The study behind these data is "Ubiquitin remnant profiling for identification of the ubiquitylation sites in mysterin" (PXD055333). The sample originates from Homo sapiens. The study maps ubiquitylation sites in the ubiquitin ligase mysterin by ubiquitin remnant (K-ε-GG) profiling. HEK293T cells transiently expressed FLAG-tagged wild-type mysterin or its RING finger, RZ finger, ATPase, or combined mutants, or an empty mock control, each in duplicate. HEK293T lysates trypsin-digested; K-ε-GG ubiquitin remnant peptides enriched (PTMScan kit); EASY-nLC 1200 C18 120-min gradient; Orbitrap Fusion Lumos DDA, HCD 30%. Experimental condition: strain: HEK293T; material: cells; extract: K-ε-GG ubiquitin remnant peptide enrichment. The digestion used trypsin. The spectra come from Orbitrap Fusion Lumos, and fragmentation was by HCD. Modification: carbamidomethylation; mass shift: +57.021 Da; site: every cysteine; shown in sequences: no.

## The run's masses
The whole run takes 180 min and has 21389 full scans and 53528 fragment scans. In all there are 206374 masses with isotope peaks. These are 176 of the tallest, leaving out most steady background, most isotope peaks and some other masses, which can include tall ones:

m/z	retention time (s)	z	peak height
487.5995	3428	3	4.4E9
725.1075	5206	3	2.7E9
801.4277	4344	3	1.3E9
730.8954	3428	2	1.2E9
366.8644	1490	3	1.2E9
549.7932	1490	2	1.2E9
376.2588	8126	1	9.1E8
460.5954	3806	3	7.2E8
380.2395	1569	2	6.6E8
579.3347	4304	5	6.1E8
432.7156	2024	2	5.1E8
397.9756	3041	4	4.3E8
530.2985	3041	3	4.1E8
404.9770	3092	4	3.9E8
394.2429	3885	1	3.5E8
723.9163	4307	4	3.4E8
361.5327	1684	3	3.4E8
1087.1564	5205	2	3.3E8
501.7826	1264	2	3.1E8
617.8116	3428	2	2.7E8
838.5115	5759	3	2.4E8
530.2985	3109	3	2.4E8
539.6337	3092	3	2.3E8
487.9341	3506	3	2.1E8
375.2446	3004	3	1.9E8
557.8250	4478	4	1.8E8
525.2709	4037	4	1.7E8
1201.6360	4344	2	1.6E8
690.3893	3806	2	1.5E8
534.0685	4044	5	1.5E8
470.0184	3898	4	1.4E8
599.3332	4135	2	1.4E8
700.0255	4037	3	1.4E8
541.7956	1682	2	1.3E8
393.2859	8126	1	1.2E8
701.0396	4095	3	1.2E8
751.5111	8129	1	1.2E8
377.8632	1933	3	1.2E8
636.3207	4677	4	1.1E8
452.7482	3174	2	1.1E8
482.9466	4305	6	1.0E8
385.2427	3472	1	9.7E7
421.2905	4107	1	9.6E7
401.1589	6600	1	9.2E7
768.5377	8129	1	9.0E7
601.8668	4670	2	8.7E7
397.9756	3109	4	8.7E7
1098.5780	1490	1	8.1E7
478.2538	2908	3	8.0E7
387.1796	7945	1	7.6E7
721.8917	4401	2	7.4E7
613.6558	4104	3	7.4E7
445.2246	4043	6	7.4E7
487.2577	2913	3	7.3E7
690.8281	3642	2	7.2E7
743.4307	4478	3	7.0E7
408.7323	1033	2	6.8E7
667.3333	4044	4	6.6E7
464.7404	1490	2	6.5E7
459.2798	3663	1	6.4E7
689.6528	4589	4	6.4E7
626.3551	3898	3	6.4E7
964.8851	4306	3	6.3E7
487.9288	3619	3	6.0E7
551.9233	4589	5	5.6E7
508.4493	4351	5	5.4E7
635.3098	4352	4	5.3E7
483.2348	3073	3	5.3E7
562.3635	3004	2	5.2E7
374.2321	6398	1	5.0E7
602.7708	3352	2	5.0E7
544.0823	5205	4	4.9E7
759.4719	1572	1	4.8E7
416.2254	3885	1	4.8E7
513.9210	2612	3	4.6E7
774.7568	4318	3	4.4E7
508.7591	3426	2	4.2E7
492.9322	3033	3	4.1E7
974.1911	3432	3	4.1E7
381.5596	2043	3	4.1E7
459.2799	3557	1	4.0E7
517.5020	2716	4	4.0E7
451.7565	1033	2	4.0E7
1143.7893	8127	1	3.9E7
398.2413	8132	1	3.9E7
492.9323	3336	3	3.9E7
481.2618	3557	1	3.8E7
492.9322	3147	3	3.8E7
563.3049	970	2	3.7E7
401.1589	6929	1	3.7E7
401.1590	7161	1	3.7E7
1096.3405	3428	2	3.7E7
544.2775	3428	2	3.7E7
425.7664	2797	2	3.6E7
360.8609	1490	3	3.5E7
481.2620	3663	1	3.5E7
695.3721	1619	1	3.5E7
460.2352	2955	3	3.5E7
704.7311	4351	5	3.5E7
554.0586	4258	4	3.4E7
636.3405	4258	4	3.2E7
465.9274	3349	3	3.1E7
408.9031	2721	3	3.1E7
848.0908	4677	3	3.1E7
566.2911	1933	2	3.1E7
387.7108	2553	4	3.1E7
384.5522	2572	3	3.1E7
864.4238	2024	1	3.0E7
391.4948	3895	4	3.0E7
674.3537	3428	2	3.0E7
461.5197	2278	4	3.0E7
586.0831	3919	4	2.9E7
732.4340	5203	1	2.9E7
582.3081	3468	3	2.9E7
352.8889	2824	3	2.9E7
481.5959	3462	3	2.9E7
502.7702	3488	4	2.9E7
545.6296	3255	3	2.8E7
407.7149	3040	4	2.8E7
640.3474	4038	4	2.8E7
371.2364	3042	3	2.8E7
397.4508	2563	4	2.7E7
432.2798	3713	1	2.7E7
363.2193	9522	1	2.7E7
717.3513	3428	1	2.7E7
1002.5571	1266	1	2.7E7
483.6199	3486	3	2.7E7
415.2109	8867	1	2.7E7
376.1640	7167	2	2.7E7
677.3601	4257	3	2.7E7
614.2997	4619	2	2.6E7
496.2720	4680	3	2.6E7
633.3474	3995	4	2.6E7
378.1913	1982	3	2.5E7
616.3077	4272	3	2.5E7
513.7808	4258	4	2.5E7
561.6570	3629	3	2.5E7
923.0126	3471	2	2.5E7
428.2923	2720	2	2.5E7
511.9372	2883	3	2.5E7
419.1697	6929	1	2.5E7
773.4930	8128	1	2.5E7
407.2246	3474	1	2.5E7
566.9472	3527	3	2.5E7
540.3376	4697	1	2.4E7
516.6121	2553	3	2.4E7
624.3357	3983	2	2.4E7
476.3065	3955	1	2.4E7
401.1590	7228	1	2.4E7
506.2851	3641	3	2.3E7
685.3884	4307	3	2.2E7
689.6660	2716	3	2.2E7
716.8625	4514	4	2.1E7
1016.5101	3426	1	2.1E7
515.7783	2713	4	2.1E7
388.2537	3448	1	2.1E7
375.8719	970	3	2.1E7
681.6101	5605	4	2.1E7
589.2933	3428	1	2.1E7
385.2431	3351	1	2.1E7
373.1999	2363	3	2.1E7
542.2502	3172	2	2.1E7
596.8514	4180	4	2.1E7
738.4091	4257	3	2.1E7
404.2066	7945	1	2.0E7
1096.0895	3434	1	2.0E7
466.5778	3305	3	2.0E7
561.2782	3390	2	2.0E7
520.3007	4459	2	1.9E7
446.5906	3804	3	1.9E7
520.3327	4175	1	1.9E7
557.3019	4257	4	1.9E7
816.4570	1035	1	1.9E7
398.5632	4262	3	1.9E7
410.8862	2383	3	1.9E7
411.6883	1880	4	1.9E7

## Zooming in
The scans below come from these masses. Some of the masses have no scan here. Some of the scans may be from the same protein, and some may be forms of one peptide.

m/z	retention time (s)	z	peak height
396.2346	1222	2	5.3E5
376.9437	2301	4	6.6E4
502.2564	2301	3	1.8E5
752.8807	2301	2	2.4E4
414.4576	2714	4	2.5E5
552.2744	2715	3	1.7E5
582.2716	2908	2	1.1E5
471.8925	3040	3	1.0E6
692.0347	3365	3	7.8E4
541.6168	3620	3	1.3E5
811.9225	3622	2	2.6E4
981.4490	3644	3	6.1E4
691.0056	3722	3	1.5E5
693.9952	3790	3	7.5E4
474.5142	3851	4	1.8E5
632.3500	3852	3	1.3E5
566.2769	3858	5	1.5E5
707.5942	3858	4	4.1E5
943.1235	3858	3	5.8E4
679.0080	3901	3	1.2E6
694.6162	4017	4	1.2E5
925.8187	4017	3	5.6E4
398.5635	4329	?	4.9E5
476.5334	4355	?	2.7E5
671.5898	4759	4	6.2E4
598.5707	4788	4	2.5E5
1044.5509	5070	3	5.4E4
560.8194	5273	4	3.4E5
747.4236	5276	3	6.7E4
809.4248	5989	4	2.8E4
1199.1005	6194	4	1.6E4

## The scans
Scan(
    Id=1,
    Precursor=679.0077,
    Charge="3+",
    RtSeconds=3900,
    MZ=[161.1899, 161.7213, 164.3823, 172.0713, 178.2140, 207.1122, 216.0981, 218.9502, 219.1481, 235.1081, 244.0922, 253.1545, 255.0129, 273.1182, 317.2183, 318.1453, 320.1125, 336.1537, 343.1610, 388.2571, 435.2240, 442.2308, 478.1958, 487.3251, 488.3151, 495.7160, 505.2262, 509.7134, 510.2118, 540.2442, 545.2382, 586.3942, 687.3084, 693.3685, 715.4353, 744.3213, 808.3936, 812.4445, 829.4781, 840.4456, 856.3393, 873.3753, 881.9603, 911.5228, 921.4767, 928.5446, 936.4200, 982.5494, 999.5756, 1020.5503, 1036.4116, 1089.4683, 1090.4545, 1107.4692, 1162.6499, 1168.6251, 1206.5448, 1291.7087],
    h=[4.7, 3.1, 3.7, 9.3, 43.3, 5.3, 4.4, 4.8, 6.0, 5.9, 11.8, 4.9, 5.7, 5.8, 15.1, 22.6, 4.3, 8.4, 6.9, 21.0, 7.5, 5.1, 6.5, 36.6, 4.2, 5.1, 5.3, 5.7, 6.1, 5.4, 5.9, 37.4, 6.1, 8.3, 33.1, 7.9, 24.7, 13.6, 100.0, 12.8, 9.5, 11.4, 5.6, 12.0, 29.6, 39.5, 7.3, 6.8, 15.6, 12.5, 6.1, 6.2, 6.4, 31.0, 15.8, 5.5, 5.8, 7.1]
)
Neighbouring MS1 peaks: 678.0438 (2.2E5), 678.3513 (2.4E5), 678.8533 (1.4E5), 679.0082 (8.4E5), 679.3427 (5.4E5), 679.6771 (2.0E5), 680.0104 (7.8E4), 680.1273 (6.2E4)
Ions assigned: y8 at 829.4781; y9 at 928.5446; y6 at 586.3942; y5 at 487.3251; y7 at 715.4353; b9 at 1107.4692; y4 at 388.2571; y11 at 1162.6499; y10 at 999.5756; y3 at 317.2183; y8-NH3 at 812.4445; y9-NH3 at 911.5228; int(NE) at 244.0922; b7 at 873.3753; b7-NH3 at 856.3393; b2 at 172.0713; b6 at 744.3213; y12 at 1291.7087; int(VNE) at 343.1610; y10-NH3 at 982.5494; b9-NH3 at 1090.4545; b9-H2O at 1089.4683; b8-NH3++ at 510.2118; int(YA) at 235.1081; b9-H2O++ at 545.2382; b3 at 273.1182; b10 at 1206.5448; b8-H2O++ at 509.7134; y15++ at 881.9603; int(YA-CO) at 207.1122; int(VNEV) at 442.2308; int(NT) at 216.0981
Assignment: GNTDNK[+114.0429]EYAVNEVVAGIK (99%)
Protein: Mortality factor 4-like protein 1 (MORF4L1, Q9UBU8)

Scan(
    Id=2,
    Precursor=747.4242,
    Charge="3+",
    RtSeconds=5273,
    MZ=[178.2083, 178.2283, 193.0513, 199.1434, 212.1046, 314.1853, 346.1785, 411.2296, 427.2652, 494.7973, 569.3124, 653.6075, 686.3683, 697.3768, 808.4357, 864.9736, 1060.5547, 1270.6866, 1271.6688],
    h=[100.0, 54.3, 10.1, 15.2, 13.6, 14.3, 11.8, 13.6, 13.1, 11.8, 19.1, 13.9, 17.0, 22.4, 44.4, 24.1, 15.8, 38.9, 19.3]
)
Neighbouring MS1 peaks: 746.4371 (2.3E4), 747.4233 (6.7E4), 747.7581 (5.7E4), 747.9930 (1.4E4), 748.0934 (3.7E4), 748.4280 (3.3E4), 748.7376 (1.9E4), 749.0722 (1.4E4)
Ions assigned: y14++ at 808.4357; y11 at 1270.6866; b15++ at 864.9736; y6 at 697.3768; y5 at 569.3124; y12++ at 686.3683; y9 at 1060.5547; b2 at 199.1434; int(AK[+114.0429]L) at 427.2652
Assignment: VVAK[+114.0429]LPFTPLSYIQGLSHR (90%)
Protein: Calcium load-activated calcium channel (TMCO1, Q9UM00)

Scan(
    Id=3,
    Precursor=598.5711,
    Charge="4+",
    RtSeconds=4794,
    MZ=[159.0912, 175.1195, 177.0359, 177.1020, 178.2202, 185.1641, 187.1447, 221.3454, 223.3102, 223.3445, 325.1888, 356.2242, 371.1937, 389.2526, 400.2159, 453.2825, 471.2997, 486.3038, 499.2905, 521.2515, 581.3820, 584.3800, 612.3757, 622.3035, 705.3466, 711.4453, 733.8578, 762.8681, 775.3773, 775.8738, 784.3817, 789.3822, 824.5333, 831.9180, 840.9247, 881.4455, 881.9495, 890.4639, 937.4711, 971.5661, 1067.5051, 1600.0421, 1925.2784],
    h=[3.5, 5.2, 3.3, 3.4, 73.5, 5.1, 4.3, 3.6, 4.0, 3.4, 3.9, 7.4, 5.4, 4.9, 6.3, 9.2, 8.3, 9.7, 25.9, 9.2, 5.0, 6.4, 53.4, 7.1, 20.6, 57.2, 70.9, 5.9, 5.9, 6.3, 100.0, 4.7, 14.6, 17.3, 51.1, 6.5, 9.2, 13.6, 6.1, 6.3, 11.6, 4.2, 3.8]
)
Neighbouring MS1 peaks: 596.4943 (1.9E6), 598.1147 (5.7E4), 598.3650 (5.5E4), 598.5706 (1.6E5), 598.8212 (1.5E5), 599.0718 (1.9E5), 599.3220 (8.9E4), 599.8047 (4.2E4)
Ions assigned: y14++ at 784.3817; y13++ at 733.8578; b7 at 711.4453; b6 at 612.3757; y15++ at 840.9247; b5 at 499.2905; y12++ at 705.3466; y15-H2O++ at 831.9180; b8 at 824.5333; y16++ at 890.4639; y10 at 1067.5051; y4 at 521.2515; y16-NH3++ at 881.9495; a5 at 471.2997; b7++ at 356.2242; y5 at 622.3035; y16-H2O++ at 881.4455; a6 at 584.3800; y14-NH3++ at 775.8738; y14-H2O++ at 775.3773; int(GDVV) at 371.1937; y1 at 175.1195; immonium W at 159.0912
Assignment: KGDVVIVLTGWRPGSGFTNTMR (99%)
Protein: Pyruvate kinase PKM (PKM, P14618)

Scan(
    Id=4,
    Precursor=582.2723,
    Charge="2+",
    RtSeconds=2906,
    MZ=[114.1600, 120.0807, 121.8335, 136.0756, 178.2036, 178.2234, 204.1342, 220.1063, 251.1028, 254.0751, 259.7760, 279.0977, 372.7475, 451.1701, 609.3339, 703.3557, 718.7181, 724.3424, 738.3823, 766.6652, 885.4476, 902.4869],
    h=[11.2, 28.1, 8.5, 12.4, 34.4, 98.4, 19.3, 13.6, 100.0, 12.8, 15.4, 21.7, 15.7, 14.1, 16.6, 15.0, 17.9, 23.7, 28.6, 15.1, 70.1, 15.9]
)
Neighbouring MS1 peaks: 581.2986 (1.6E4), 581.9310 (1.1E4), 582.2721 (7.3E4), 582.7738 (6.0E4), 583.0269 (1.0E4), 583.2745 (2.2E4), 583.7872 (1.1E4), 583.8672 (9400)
Ions assigned: a2 at 251.1028; y6 at 885.4476; y5 at 738.3823; immonium F at 120.0807; b2 at 279.0977; y2 at 204.1342; y4 at 609.3339; immonium Y at 136.0756
Assignment: DYFEK[+114.0429]YGK (95%)
Protein: Heterogeneous nuclear ribonucleoprotein A3 (HNRNPA3, P51991)

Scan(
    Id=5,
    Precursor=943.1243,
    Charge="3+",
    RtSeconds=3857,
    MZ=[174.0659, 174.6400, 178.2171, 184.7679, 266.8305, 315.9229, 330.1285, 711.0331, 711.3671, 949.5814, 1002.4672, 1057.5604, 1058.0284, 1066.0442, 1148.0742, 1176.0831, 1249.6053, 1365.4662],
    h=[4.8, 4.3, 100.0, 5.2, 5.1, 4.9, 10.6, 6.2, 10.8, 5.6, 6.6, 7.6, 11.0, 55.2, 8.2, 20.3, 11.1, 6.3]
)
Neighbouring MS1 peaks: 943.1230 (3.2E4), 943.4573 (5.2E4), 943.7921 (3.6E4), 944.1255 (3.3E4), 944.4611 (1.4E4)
Ions assigned: y17++ at 1066.0442; y19++ at 1176.0831; y20++ at 1249.6053; b3 at 330.1285
Assignment: DDVFGYPQQFEDK[+114.0429]PALSKTEDRK (30%); or DDVFGYPQQFEDKPALSK[+114.0429]TEDRK (25%)
The doubt is over which residue is modified.
Protein: Ubiquitin carboxyl-terminal hydrolase 9X (USP9X, Q93008), if the peptide is right

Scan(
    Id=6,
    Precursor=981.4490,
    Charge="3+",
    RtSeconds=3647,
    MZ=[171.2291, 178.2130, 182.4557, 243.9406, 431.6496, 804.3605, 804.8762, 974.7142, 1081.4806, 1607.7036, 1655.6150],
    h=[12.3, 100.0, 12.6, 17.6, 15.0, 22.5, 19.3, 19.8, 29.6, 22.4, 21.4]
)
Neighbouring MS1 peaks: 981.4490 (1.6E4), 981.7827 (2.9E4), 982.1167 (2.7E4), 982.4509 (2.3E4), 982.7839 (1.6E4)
Ions assigned: y10 at 1081.4806; y15++ at 804.3605; y15 at 1607.7036
Assignment: NSSK[+114.0429]VTESASVMPSQDVSGSEDTFPNK (60%)
Protein: DNA-dependent metalloprotease SPRTN (SPRTN, Q9H040), if the peptide is right

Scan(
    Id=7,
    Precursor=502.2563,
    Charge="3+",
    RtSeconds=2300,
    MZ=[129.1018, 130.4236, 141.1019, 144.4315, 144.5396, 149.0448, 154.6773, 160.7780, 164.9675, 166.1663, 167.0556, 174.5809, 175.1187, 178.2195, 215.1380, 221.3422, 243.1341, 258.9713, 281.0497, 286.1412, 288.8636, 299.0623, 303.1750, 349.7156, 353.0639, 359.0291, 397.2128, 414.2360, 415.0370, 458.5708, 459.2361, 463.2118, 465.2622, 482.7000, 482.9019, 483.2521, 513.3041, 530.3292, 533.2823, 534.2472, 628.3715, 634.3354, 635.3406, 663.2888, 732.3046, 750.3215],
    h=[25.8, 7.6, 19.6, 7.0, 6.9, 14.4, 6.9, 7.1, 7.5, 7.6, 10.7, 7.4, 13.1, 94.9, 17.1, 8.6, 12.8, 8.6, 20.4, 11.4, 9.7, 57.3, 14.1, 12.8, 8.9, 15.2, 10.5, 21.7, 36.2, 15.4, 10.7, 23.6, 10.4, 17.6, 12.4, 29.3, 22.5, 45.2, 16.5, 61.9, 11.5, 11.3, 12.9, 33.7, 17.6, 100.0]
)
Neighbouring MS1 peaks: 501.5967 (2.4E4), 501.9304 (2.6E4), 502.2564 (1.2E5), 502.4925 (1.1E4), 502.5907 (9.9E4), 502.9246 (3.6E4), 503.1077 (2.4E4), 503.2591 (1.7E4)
Ions assigned: y6 at 750.3215; y4 at 534.2472; y5 at 663.2888; y3 at 463.2118; b5 at 513.3041; b4 at 414.2360; b3-H2O++ at 141.1019; y6-H2O at 732.3046; y2 at 303.1750; y1 at 175.1187; int(GLD) at 286.1412; b4-NH3 at 397.2128
Assignment: KGLDVK[+114.0429]SEACQR (99%)
Protein: Ubiquitin carboxyl-terminal hydrolase 9X (USP9X, Q93008) (or a close relative)

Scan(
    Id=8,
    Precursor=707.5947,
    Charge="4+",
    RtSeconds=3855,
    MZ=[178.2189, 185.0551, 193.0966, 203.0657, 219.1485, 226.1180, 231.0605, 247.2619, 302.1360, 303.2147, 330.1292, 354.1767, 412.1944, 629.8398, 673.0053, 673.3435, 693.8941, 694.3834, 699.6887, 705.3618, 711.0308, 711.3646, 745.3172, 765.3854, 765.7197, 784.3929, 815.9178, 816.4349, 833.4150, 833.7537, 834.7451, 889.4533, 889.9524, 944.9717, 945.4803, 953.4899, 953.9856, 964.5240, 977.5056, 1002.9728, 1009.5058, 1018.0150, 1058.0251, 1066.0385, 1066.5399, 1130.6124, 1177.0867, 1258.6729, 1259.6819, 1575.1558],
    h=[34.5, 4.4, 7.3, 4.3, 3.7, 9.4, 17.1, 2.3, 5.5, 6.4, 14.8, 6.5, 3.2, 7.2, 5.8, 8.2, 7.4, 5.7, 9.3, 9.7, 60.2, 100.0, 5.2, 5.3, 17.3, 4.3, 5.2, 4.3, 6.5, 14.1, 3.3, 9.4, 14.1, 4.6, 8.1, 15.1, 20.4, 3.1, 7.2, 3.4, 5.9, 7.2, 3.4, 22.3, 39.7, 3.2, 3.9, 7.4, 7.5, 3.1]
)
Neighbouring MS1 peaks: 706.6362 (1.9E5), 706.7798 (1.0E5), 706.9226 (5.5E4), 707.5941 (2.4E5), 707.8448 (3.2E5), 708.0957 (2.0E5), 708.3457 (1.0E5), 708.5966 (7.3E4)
Ions assigned: y17+++ isotope at 711.3646; y17+++ at 711.0308; y17++ isotope at 1066.5399; y17++ at 1066.0385; y15++ isotope at 953.9856; b2 at 231.0605; y15++ at 953.4899; b3 at 330.1292; y20+++ isotope at 833.7537; y14++ isotope at 889.9524; y14++ at 889.4533; y15-NH3++ isotope at 945.4803; y10 isotope at 1259.6819; y10 at 1258.6729; y11++ at 693.8941; y7 at 977.5056; y10++ at 629.8398; y20+++ at 833.4150; int(PQQ) at 354.1767; y2 at 303.2147; a3 at 302.1360; y18+++ at 765.3854; int(PQQFED) at 745.3172; y13++ at 815.9178; y15-NH3++ at 944.9717; y19+++ at 784.3929; a2 at 203.0657
Assignment: DDVFGYPQQFEDKPALSK[+114.0429]TEDRK (95%)
Protein: Ubiquitin carboxyl-terminal hydrolase 9X (USP9X, Q93008)

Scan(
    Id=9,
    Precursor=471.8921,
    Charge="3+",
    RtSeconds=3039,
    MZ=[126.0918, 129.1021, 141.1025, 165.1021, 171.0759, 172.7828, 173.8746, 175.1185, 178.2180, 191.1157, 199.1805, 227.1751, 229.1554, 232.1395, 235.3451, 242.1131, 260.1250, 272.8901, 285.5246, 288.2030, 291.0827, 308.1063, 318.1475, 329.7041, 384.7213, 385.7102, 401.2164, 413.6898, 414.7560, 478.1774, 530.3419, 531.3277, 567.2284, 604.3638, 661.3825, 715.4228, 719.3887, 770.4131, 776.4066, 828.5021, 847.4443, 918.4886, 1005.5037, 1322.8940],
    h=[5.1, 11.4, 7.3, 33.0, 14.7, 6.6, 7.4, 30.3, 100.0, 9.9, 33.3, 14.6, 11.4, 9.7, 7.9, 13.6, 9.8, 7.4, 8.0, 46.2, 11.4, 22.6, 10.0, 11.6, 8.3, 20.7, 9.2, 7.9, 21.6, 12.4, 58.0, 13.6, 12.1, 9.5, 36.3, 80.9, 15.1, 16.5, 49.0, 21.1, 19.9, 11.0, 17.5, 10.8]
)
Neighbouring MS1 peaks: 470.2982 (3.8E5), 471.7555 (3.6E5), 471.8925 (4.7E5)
Ions assigned: y3 at 530.3419; y5 at 776.4066; y2 at 288.2030; y4 at 661.3825; y1 at 175.1185; b2 at 308.1063; y6 at 847.4443; y8 at 1005.5037; int(TSA-H2O) at 242.1131; b4-H2O at 478.1774; b5 at 567.2284; y7 at 918.4886; int(TSA) at 260.1250
Assignment: FCTSAADMK[+114.0429]IR (99%)
Protein: Nucleoporin Nup37 (NUP37, Q8NFH4)

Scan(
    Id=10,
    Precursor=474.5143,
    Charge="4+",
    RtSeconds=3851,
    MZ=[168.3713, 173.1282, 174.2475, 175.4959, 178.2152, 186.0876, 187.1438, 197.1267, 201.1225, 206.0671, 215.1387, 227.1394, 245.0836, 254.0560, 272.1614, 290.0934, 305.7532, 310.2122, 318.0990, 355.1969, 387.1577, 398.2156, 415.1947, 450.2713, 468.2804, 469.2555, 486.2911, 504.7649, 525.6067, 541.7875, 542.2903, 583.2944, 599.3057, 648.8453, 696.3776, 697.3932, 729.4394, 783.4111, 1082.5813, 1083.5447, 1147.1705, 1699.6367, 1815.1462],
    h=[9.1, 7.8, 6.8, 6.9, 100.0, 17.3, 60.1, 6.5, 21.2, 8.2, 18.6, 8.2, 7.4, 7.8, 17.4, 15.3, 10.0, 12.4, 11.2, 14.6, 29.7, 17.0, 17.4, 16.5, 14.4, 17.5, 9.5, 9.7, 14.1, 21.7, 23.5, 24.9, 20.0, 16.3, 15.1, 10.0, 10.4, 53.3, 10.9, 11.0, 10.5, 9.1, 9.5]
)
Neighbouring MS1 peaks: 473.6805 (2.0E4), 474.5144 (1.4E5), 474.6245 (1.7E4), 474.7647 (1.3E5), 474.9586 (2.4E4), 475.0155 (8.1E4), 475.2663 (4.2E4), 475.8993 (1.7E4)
Ions assigned: a2 at 187.1438; y8 at 783.4111; y6 at 583.2944; y10++ isotope at 542.2903; y10++ at 541.7875; int(LS) at 201.1225; y11++ at 599.3057; b2 at 215.1387; y5 at 469.2555; int(DGK[+114.0429]) at 415.1947; int(LSA) at 272.1614; int(NA) at 186.0876; y4 at 398.2156; y12++ at 648.8453; y7 at 696.3776; b5-H2O at 468.2804; b3-H2O at 310.2122; y10 at 1082.5813; y9-NH3++ at 504.7649; b5 at 486.2911; int(LS-CO) at 173.1282; b2-H2O at 197.1267
Assignment: LTLSALVDGK[+114.0429]SINAGGHK (99%)
Protein: Non-selective voltage-gated ion channel VDAC2 (VDAC2, P45880)

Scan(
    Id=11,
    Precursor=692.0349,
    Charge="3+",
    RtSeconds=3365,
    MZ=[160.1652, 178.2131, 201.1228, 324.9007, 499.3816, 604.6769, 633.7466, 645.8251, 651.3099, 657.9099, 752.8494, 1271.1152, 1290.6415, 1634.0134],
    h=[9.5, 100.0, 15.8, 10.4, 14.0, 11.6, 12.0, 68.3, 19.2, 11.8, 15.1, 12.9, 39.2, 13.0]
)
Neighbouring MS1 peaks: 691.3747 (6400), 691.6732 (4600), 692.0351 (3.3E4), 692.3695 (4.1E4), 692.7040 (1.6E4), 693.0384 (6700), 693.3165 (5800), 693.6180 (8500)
Ions assigned: y11++ at 645.8251; y11 at 1290.6415; y6 at 651.3099; b2 at 201.1228
Assignment: ISVTVGNIPK[+114.0429]NSVSSSSQR (60%)
Protein: DNA-dependent metalloprotease SPRTN (SPRTN, Q9H040), if the peptide is right

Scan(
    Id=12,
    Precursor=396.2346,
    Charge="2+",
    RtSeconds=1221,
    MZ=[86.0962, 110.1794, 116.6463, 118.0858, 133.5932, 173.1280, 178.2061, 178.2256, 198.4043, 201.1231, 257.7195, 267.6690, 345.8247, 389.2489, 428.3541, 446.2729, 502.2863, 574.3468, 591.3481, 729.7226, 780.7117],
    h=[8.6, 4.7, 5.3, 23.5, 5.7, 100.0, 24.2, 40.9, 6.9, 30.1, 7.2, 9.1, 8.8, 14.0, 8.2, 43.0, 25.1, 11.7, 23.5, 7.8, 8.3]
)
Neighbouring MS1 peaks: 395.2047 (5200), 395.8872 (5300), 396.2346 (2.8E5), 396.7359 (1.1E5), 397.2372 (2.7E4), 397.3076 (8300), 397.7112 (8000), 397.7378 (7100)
Ions assigned: none made
Assignment: no confident match

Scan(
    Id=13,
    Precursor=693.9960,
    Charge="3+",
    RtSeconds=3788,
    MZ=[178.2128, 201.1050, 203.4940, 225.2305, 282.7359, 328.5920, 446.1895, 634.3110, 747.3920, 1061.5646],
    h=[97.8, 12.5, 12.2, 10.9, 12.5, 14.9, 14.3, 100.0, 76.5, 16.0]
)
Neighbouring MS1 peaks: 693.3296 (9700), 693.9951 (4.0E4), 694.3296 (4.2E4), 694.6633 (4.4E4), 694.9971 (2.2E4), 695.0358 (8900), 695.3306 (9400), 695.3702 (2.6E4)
Ions assigned: y4 at 634.3110; y5 at 747.3920; y8 at 1061.5646; a2 at 201.1050
Assignment: MPDFNSQAQSNLLGK[+114.0429]CR (60%)
Protein: Motor neuron and pancreas homeobox protein 1 (MNX1, P50219), if the peptide is right

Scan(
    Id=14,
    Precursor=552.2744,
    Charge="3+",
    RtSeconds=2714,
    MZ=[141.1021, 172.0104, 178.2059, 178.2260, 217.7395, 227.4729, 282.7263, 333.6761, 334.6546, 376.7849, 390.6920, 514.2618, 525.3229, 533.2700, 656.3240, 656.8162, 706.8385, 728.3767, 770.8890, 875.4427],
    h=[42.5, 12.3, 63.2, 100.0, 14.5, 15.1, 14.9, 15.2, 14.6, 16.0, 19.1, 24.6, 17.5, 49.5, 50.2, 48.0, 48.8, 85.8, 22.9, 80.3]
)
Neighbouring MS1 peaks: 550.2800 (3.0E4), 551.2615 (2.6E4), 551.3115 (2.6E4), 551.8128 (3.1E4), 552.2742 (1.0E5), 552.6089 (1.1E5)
Ions assigned: y6 at 728.3767; y7 at 875.4427; y11++ at 656.3240; y12++ at 706.8385; b6++ at 390.6920
Assignment: K[+114.0429]TGNQHFGYLYGR (90%)
Protein: Nuclear protein localization protein 4 homolog (NPLOC4, Q8TAT6)

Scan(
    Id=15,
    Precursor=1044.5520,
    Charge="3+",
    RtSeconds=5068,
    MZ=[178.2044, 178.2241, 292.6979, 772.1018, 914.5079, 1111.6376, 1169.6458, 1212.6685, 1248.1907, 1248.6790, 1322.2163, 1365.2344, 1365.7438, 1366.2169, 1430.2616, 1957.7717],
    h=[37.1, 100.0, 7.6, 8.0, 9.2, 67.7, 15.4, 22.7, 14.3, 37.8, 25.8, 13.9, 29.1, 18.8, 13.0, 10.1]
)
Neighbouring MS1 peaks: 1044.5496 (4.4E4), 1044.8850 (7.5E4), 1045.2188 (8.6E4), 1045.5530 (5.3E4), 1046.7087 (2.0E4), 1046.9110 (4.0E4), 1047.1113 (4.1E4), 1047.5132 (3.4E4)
Ions assigned: y19++ at 1111.6376; y12-H2O at 1365.7438; y21++ at 1212.6685; y22++ at 1248.1907; y24++ at 1365.2344; y7 at 914.5079
Assignment: TATESFASDPILYRPVAVALDTK[+114.0429]GPEIR (60%)
Protein: Pyruvate kinase PKM (PKM, P14618), if the peptide is right

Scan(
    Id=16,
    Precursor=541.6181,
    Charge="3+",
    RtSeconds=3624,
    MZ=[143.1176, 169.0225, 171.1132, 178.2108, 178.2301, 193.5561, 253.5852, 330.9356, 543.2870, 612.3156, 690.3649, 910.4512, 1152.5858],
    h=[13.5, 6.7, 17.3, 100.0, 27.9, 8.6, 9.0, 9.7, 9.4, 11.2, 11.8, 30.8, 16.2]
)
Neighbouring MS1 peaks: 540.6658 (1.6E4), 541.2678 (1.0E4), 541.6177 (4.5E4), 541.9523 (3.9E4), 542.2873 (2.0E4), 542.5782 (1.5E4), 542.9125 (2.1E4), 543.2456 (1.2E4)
Ions assigned: y8 at 910.4512; b2 at 171.1132; y9 at 1152.5858; a2 at 143.1176; y10++ at 612.3156
Assignment: VASAAAK[+114.0429]SALEEFSK (90%)
Protein: SWI/SNF complex subunit SMARCC2 (SMARCC2, Q8TAQ2)

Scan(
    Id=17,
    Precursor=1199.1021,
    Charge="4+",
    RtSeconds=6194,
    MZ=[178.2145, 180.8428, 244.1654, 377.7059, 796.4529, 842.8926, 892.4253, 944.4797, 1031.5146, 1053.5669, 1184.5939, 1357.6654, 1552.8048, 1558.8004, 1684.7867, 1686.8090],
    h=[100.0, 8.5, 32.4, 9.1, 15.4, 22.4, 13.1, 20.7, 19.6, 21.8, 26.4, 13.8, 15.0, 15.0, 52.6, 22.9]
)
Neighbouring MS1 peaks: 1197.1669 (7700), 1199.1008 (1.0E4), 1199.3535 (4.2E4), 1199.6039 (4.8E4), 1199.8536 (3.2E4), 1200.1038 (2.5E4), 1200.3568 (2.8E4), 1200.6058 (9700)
Ions assigned: y15 at 1684.7867; y2 at 244.1654; b10 at 1184.5939; y15++ at 842.8926; b9 at 1053.5669; y9 at 944.4797; y10 at 1031.5146; int(PTEK[+114.0429]II) at 796.4529; y12 at 1357.6654; y16++ at 892.4253
Assignment: ISQIQQLNQMPLYPTEK[+114.0429]IIWDENIVPTEYYSGEGCLALPK (60%)
Protein: RNA helicase aquarius (AQR, O60306), if the peptide is right

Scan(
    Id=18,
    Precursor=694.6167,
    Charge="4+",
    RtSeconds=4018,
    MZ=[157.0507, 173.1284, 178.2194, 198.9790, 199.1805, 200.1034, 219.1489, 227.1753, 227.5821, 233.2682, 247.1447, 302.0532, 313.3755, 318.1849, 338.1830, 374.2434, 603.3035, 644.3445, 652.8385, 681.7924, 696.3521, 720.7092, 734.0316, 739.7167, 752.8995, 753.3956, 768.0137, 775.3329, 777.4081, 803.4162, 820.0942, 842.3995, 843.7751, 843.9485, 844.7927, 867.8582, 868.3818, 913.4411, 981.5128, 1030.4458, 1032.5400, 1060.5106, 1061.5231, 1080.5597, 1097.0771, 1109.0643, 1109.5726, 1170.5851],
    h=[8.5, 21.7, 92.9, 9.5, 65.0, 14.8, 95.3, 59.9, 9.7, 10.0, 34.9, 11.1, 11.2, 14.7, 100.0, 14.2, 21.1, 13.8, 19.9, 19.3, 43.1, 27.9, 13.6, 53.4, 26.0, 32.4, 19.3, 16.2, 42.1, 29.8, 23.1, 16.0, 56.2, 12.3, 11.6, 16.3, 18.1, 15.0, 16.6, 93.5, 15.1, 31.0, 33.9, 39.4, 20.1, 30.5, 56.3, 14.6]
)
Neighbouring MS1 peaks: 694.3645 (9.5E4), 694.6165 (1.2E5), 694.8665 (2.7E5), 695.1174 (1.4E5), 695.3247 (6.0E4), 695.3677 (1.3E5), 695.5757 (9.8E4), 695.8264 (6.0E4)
Ions assigned: y2 at 338.1830; a2 at 219.1489; y19++ isotope at 1109.5726; y23+++ at 843.7751; y19+++ at 739.7167; y12++ at 696.3521; y20+++ at 777.4081; y18++ at 1080.5597; b2 at 247.1447; y13++ isotope at 753.3956; y19++ at 1109.0643; y14++ at 803.4162; y18+++ at 720.7092; y13++ at 752.8995; y22+++ at 820.0942; y10++ at 603.3035; y11++ at 652.8385; y16++ at 981.5128; int(AGA) at 200.1034; b3 at 318.1849
Assignment: FVAGALGPTNK[+114.0429]TLSVSPSVERPDYR (99%)
Protein: Methionine synthase (MTR, Q99707)

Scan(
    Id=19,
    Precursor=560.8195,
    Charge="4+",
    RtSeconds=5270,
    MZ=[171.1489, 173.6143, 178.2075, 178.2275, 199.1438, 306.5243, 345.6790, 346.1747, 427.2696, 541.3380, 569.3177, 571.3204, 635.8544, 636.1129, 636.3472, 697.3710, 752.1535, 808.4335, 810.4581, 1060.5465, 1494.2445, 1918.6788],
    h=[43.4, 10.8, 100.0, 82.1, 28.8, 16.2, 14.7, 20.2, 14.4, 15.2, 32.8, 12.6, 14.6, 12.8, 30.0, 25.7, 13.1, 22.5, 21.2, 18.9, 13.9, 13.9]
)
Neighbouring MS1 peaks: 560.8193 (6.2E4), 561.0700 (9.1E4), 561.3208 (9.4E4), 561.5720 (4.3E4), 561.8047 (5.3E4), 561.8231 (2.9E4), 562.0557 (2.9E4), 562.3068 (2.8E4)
The same neutral mass as scan 2, at another charge and at about the same time. Recurring here: that scan's b2, y5, y6, y9 and y14++.
Ions assigned: a2 at 171.1489; y5 at 569.3177; b2 at 199.1438; y6 at 697.3710; y14++ at 808.4335; y7 at 810.4581; int(PFT) at 346.1747; y9 at 1060.5465; y11++ at 635.8544; int(AK[+114.0429]L) at 427.2696
Assignment: VVAK[+114.0429]LPFTPLSYIQGLSHR (90%)
Protein: Calcium load-activated calcium channel (TMCO1, Q9UM00)

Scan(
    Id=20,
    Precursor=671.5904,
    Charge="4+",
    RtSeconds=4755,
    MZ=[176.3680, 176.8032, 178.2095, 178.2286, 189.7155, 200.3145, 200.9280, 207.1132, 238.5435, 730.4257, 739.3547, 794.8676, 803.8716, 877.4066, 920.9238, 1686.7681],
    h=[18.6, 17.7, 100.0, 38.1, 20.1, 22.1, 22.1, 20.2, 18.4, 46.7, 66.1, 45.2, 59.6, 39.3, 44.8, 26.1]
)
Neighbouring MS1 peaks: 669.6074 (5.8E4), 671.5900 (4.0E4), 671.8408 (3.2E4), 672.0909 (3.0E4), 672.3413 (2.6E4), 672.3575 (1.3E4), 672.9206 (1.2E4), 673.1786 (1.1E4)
Ions assigned: y12++ at 739.3547; y13++ at 803.8716; b6 at 730.4257; y13-H2O++ at 794.8676; y15++ at 920.9238; y14++ at 877.4066
Assignment: K[+114.0429]LFIGGLSFETTDDSLREHFEK (60%)
Protein: Heterogeneous nuclear ribonucleoprotein A3 (HNRNPA3, P51991), if the peptide is right

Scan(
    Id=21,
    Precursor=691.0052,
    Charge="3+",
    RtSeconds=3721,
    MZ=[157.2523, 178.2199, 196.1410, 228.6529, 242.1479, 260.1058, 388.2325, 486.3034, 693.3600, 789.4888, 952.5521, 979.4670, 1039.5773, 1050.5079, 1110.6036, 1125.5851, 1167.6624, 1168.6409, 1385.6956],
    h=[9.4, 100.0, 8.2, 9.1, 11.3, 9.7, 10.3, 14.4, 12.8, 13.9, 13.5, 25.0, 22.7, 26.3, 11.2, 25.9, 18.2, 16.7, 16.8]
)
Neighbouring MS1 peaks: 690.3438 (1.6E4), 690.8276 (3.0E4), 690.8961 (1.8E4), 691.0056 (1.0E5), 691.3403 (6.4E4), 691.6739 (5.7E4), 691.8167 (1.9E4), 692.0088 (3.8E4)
Ions assigned: y17++ at 979.4670; y8 at 1039.5773; y12 at 1385.6956; y6 at 789.4888; y7 at 952.5521; y12++ at 693.3600; b2 at 242.1479; y9 at 1110.6036; int(MGA) at 260.1058
Assignment: LQDEEASMGASYSK[+114.0429]SLIK (85%)
Protein: Fanconi anemia group D2 protein (FANCD2, Q9BXW9)

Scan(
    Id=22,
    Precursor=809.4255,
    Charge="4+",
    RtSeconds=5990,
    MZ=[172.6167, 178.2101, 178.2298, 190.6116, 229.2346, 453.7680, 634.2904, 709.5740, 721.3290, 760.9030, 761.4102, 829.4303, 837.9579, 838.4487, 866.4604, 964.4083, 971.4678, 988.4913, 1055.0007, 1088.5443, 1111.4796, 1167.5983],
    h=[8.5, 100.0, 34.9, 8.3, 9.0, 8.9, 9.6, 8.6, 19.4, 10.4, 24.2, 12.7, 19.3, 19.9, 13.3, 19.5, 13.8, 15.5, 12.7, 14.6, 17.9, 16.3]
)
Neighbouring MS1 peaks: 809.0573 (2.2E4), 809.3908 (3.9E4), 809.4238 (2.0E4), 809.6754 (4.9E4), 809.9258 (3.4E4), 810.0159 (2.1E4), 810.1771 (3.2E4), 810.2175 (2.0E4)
Ions assigned: y14++ at 837.9579; y17++ at 988.4913; y19++ at 1088.5443; y8 at 971.4678; y15++ at 866.4604; b8-H2O at 829.4303; y12++ at 760.9030
Assignment: LSVPATFMLVSLDEGPGPPIK[+114.0429]YQYAELGK (50%); or LSVPATFMLVSLDEGPGPPIKYQYAELGK[+114.0429] (5%)
The doubt is over which residue is modified.
Protein: Ubiquitin carboxyl-terminal hydrolase 9X (USP9X, Q93008), if the peptide is right

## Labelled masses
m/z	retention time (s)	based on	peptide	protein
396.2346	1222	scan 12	unlabelled	-
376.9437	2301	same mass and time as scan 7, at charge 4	KGLDVK[+114.0429]SEACQR	USP9X (or a close relative)
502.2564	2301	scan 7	KGLDVK[+114.0429]SEACQR	USP9X (or a close relative)
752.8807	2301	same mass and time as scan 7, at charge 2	KGLDVK[+114.0429]SEACQR	USP9X (or a close relative)
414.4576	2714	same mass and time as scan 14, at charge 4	K[+114.0429]TGNQHFGYLYGR	NPLOC4
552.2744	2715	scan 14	K[+114.0429]TGNQHFGYLYGR	NPLOC4
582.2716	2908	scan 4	DYFEK[+114.0429]YGK	HNRNPA3
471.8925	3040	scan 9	FCTSAADMK[+114.0429]IR	NUP37
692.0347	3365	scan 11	ISVTVGNIPK[+114.0429]NSVSSSSQR (uncertain)	SPRTN, if the peptide is right
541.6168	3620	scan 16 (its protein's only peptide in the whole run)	VASAAAK[+114.0429]SALEEFSK	SMARCC2 (rests on one peptide)
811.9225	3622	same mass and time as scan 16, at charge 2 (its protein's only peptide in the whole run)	VASAAAK[+114.0429]SALEEFSK	SMARCC2 (rests on one peptide)
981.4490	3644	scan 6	NSSK[+114.0429]VTESASVMPSQDVSGSEDTFPNK (uncertain)	SPRTN, if the peptide is right
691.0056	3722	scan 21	LQDEEASMGASYSK[+114.0429]SLIK	FANCD2
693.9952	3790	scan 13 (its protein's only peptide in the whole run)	MPDFNSQAQSNLLGK[+114.0429]CR (uncertain)	MNX1, if the peptide is right (rests on one peptide)
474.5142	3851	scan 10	LTLSALVDGK[+114.0429]SINAGGHK	VDAC2
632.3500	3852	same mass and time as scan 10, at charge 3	LTLSALVDGK[+114.0429]SINAGGHK	VDAC2
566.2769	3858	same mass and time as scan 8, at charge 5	DDVFGYPQQFEDKPALSK[+114.0429]TEDRK	USP9X
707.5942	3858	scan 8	DDVFGYPQQFEDKPALSK[+114.0429]TEDRK	USP9X
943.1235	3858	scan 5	DDVFGYPQQFEDK[+114.0429]PALSKTEDRK (only a guess)	USP9X, if the peptide is right
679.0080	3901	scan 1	GNTDNK[+114.0429]EYAVNEVVAGIK	MORF4L1
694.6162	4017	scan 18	FVAGALGPTNK[+114.0429]TLSVSPSVERPDYR	MTR
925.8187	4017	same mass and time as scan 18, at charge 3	FVAGALGPTNK[+114.0429]TLSVSPSVERPDYR	MTR
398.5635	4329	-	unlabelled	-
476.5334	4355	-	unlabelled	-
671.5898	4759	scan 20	K[+114.0429]LFIGGLSFETTDDSLREHFEK (uncertain)	HNRNPA3, if the peptide is right
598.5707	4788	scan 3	KGDVVIVLTGWRPGSGFTNTMR	PKM
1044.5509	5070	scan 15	TATESFASDPILYRPVAVALDTK[+114.0429]GPEIR (uncertain)	PKM, if the peptide is right
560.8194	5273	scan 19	VVAK[+114.0429]LPFTPLSYIQGLSHR	TMCO1
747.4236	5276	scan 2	VVAK[+114.0429]LPFTPLSYIQGLSHR	TMCO1
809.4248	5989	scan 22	LSVPATFMLVSLDEGPGPPIK[+114.0429]YQYAELGK (uncertain)	USP9X, if the peptide is right
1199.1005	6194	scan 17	ISQIQQLNQMPLYPTEK[+114.0429]IIWDENIVPTEYYSGEGCLALPK (uncertain)	AQR, if the peptide is right

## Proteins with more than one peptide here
- Scans 7 and 8: 2 peptides of Ubiquitin carboxyl-terminal hydrolase 9X (USP9X, Q93008). These scans cover residues 107-118 and 1615-1637 of its 2554 residues. 1 of the peptides could also come from a close relative. Scans 5 and 22 may belong here too.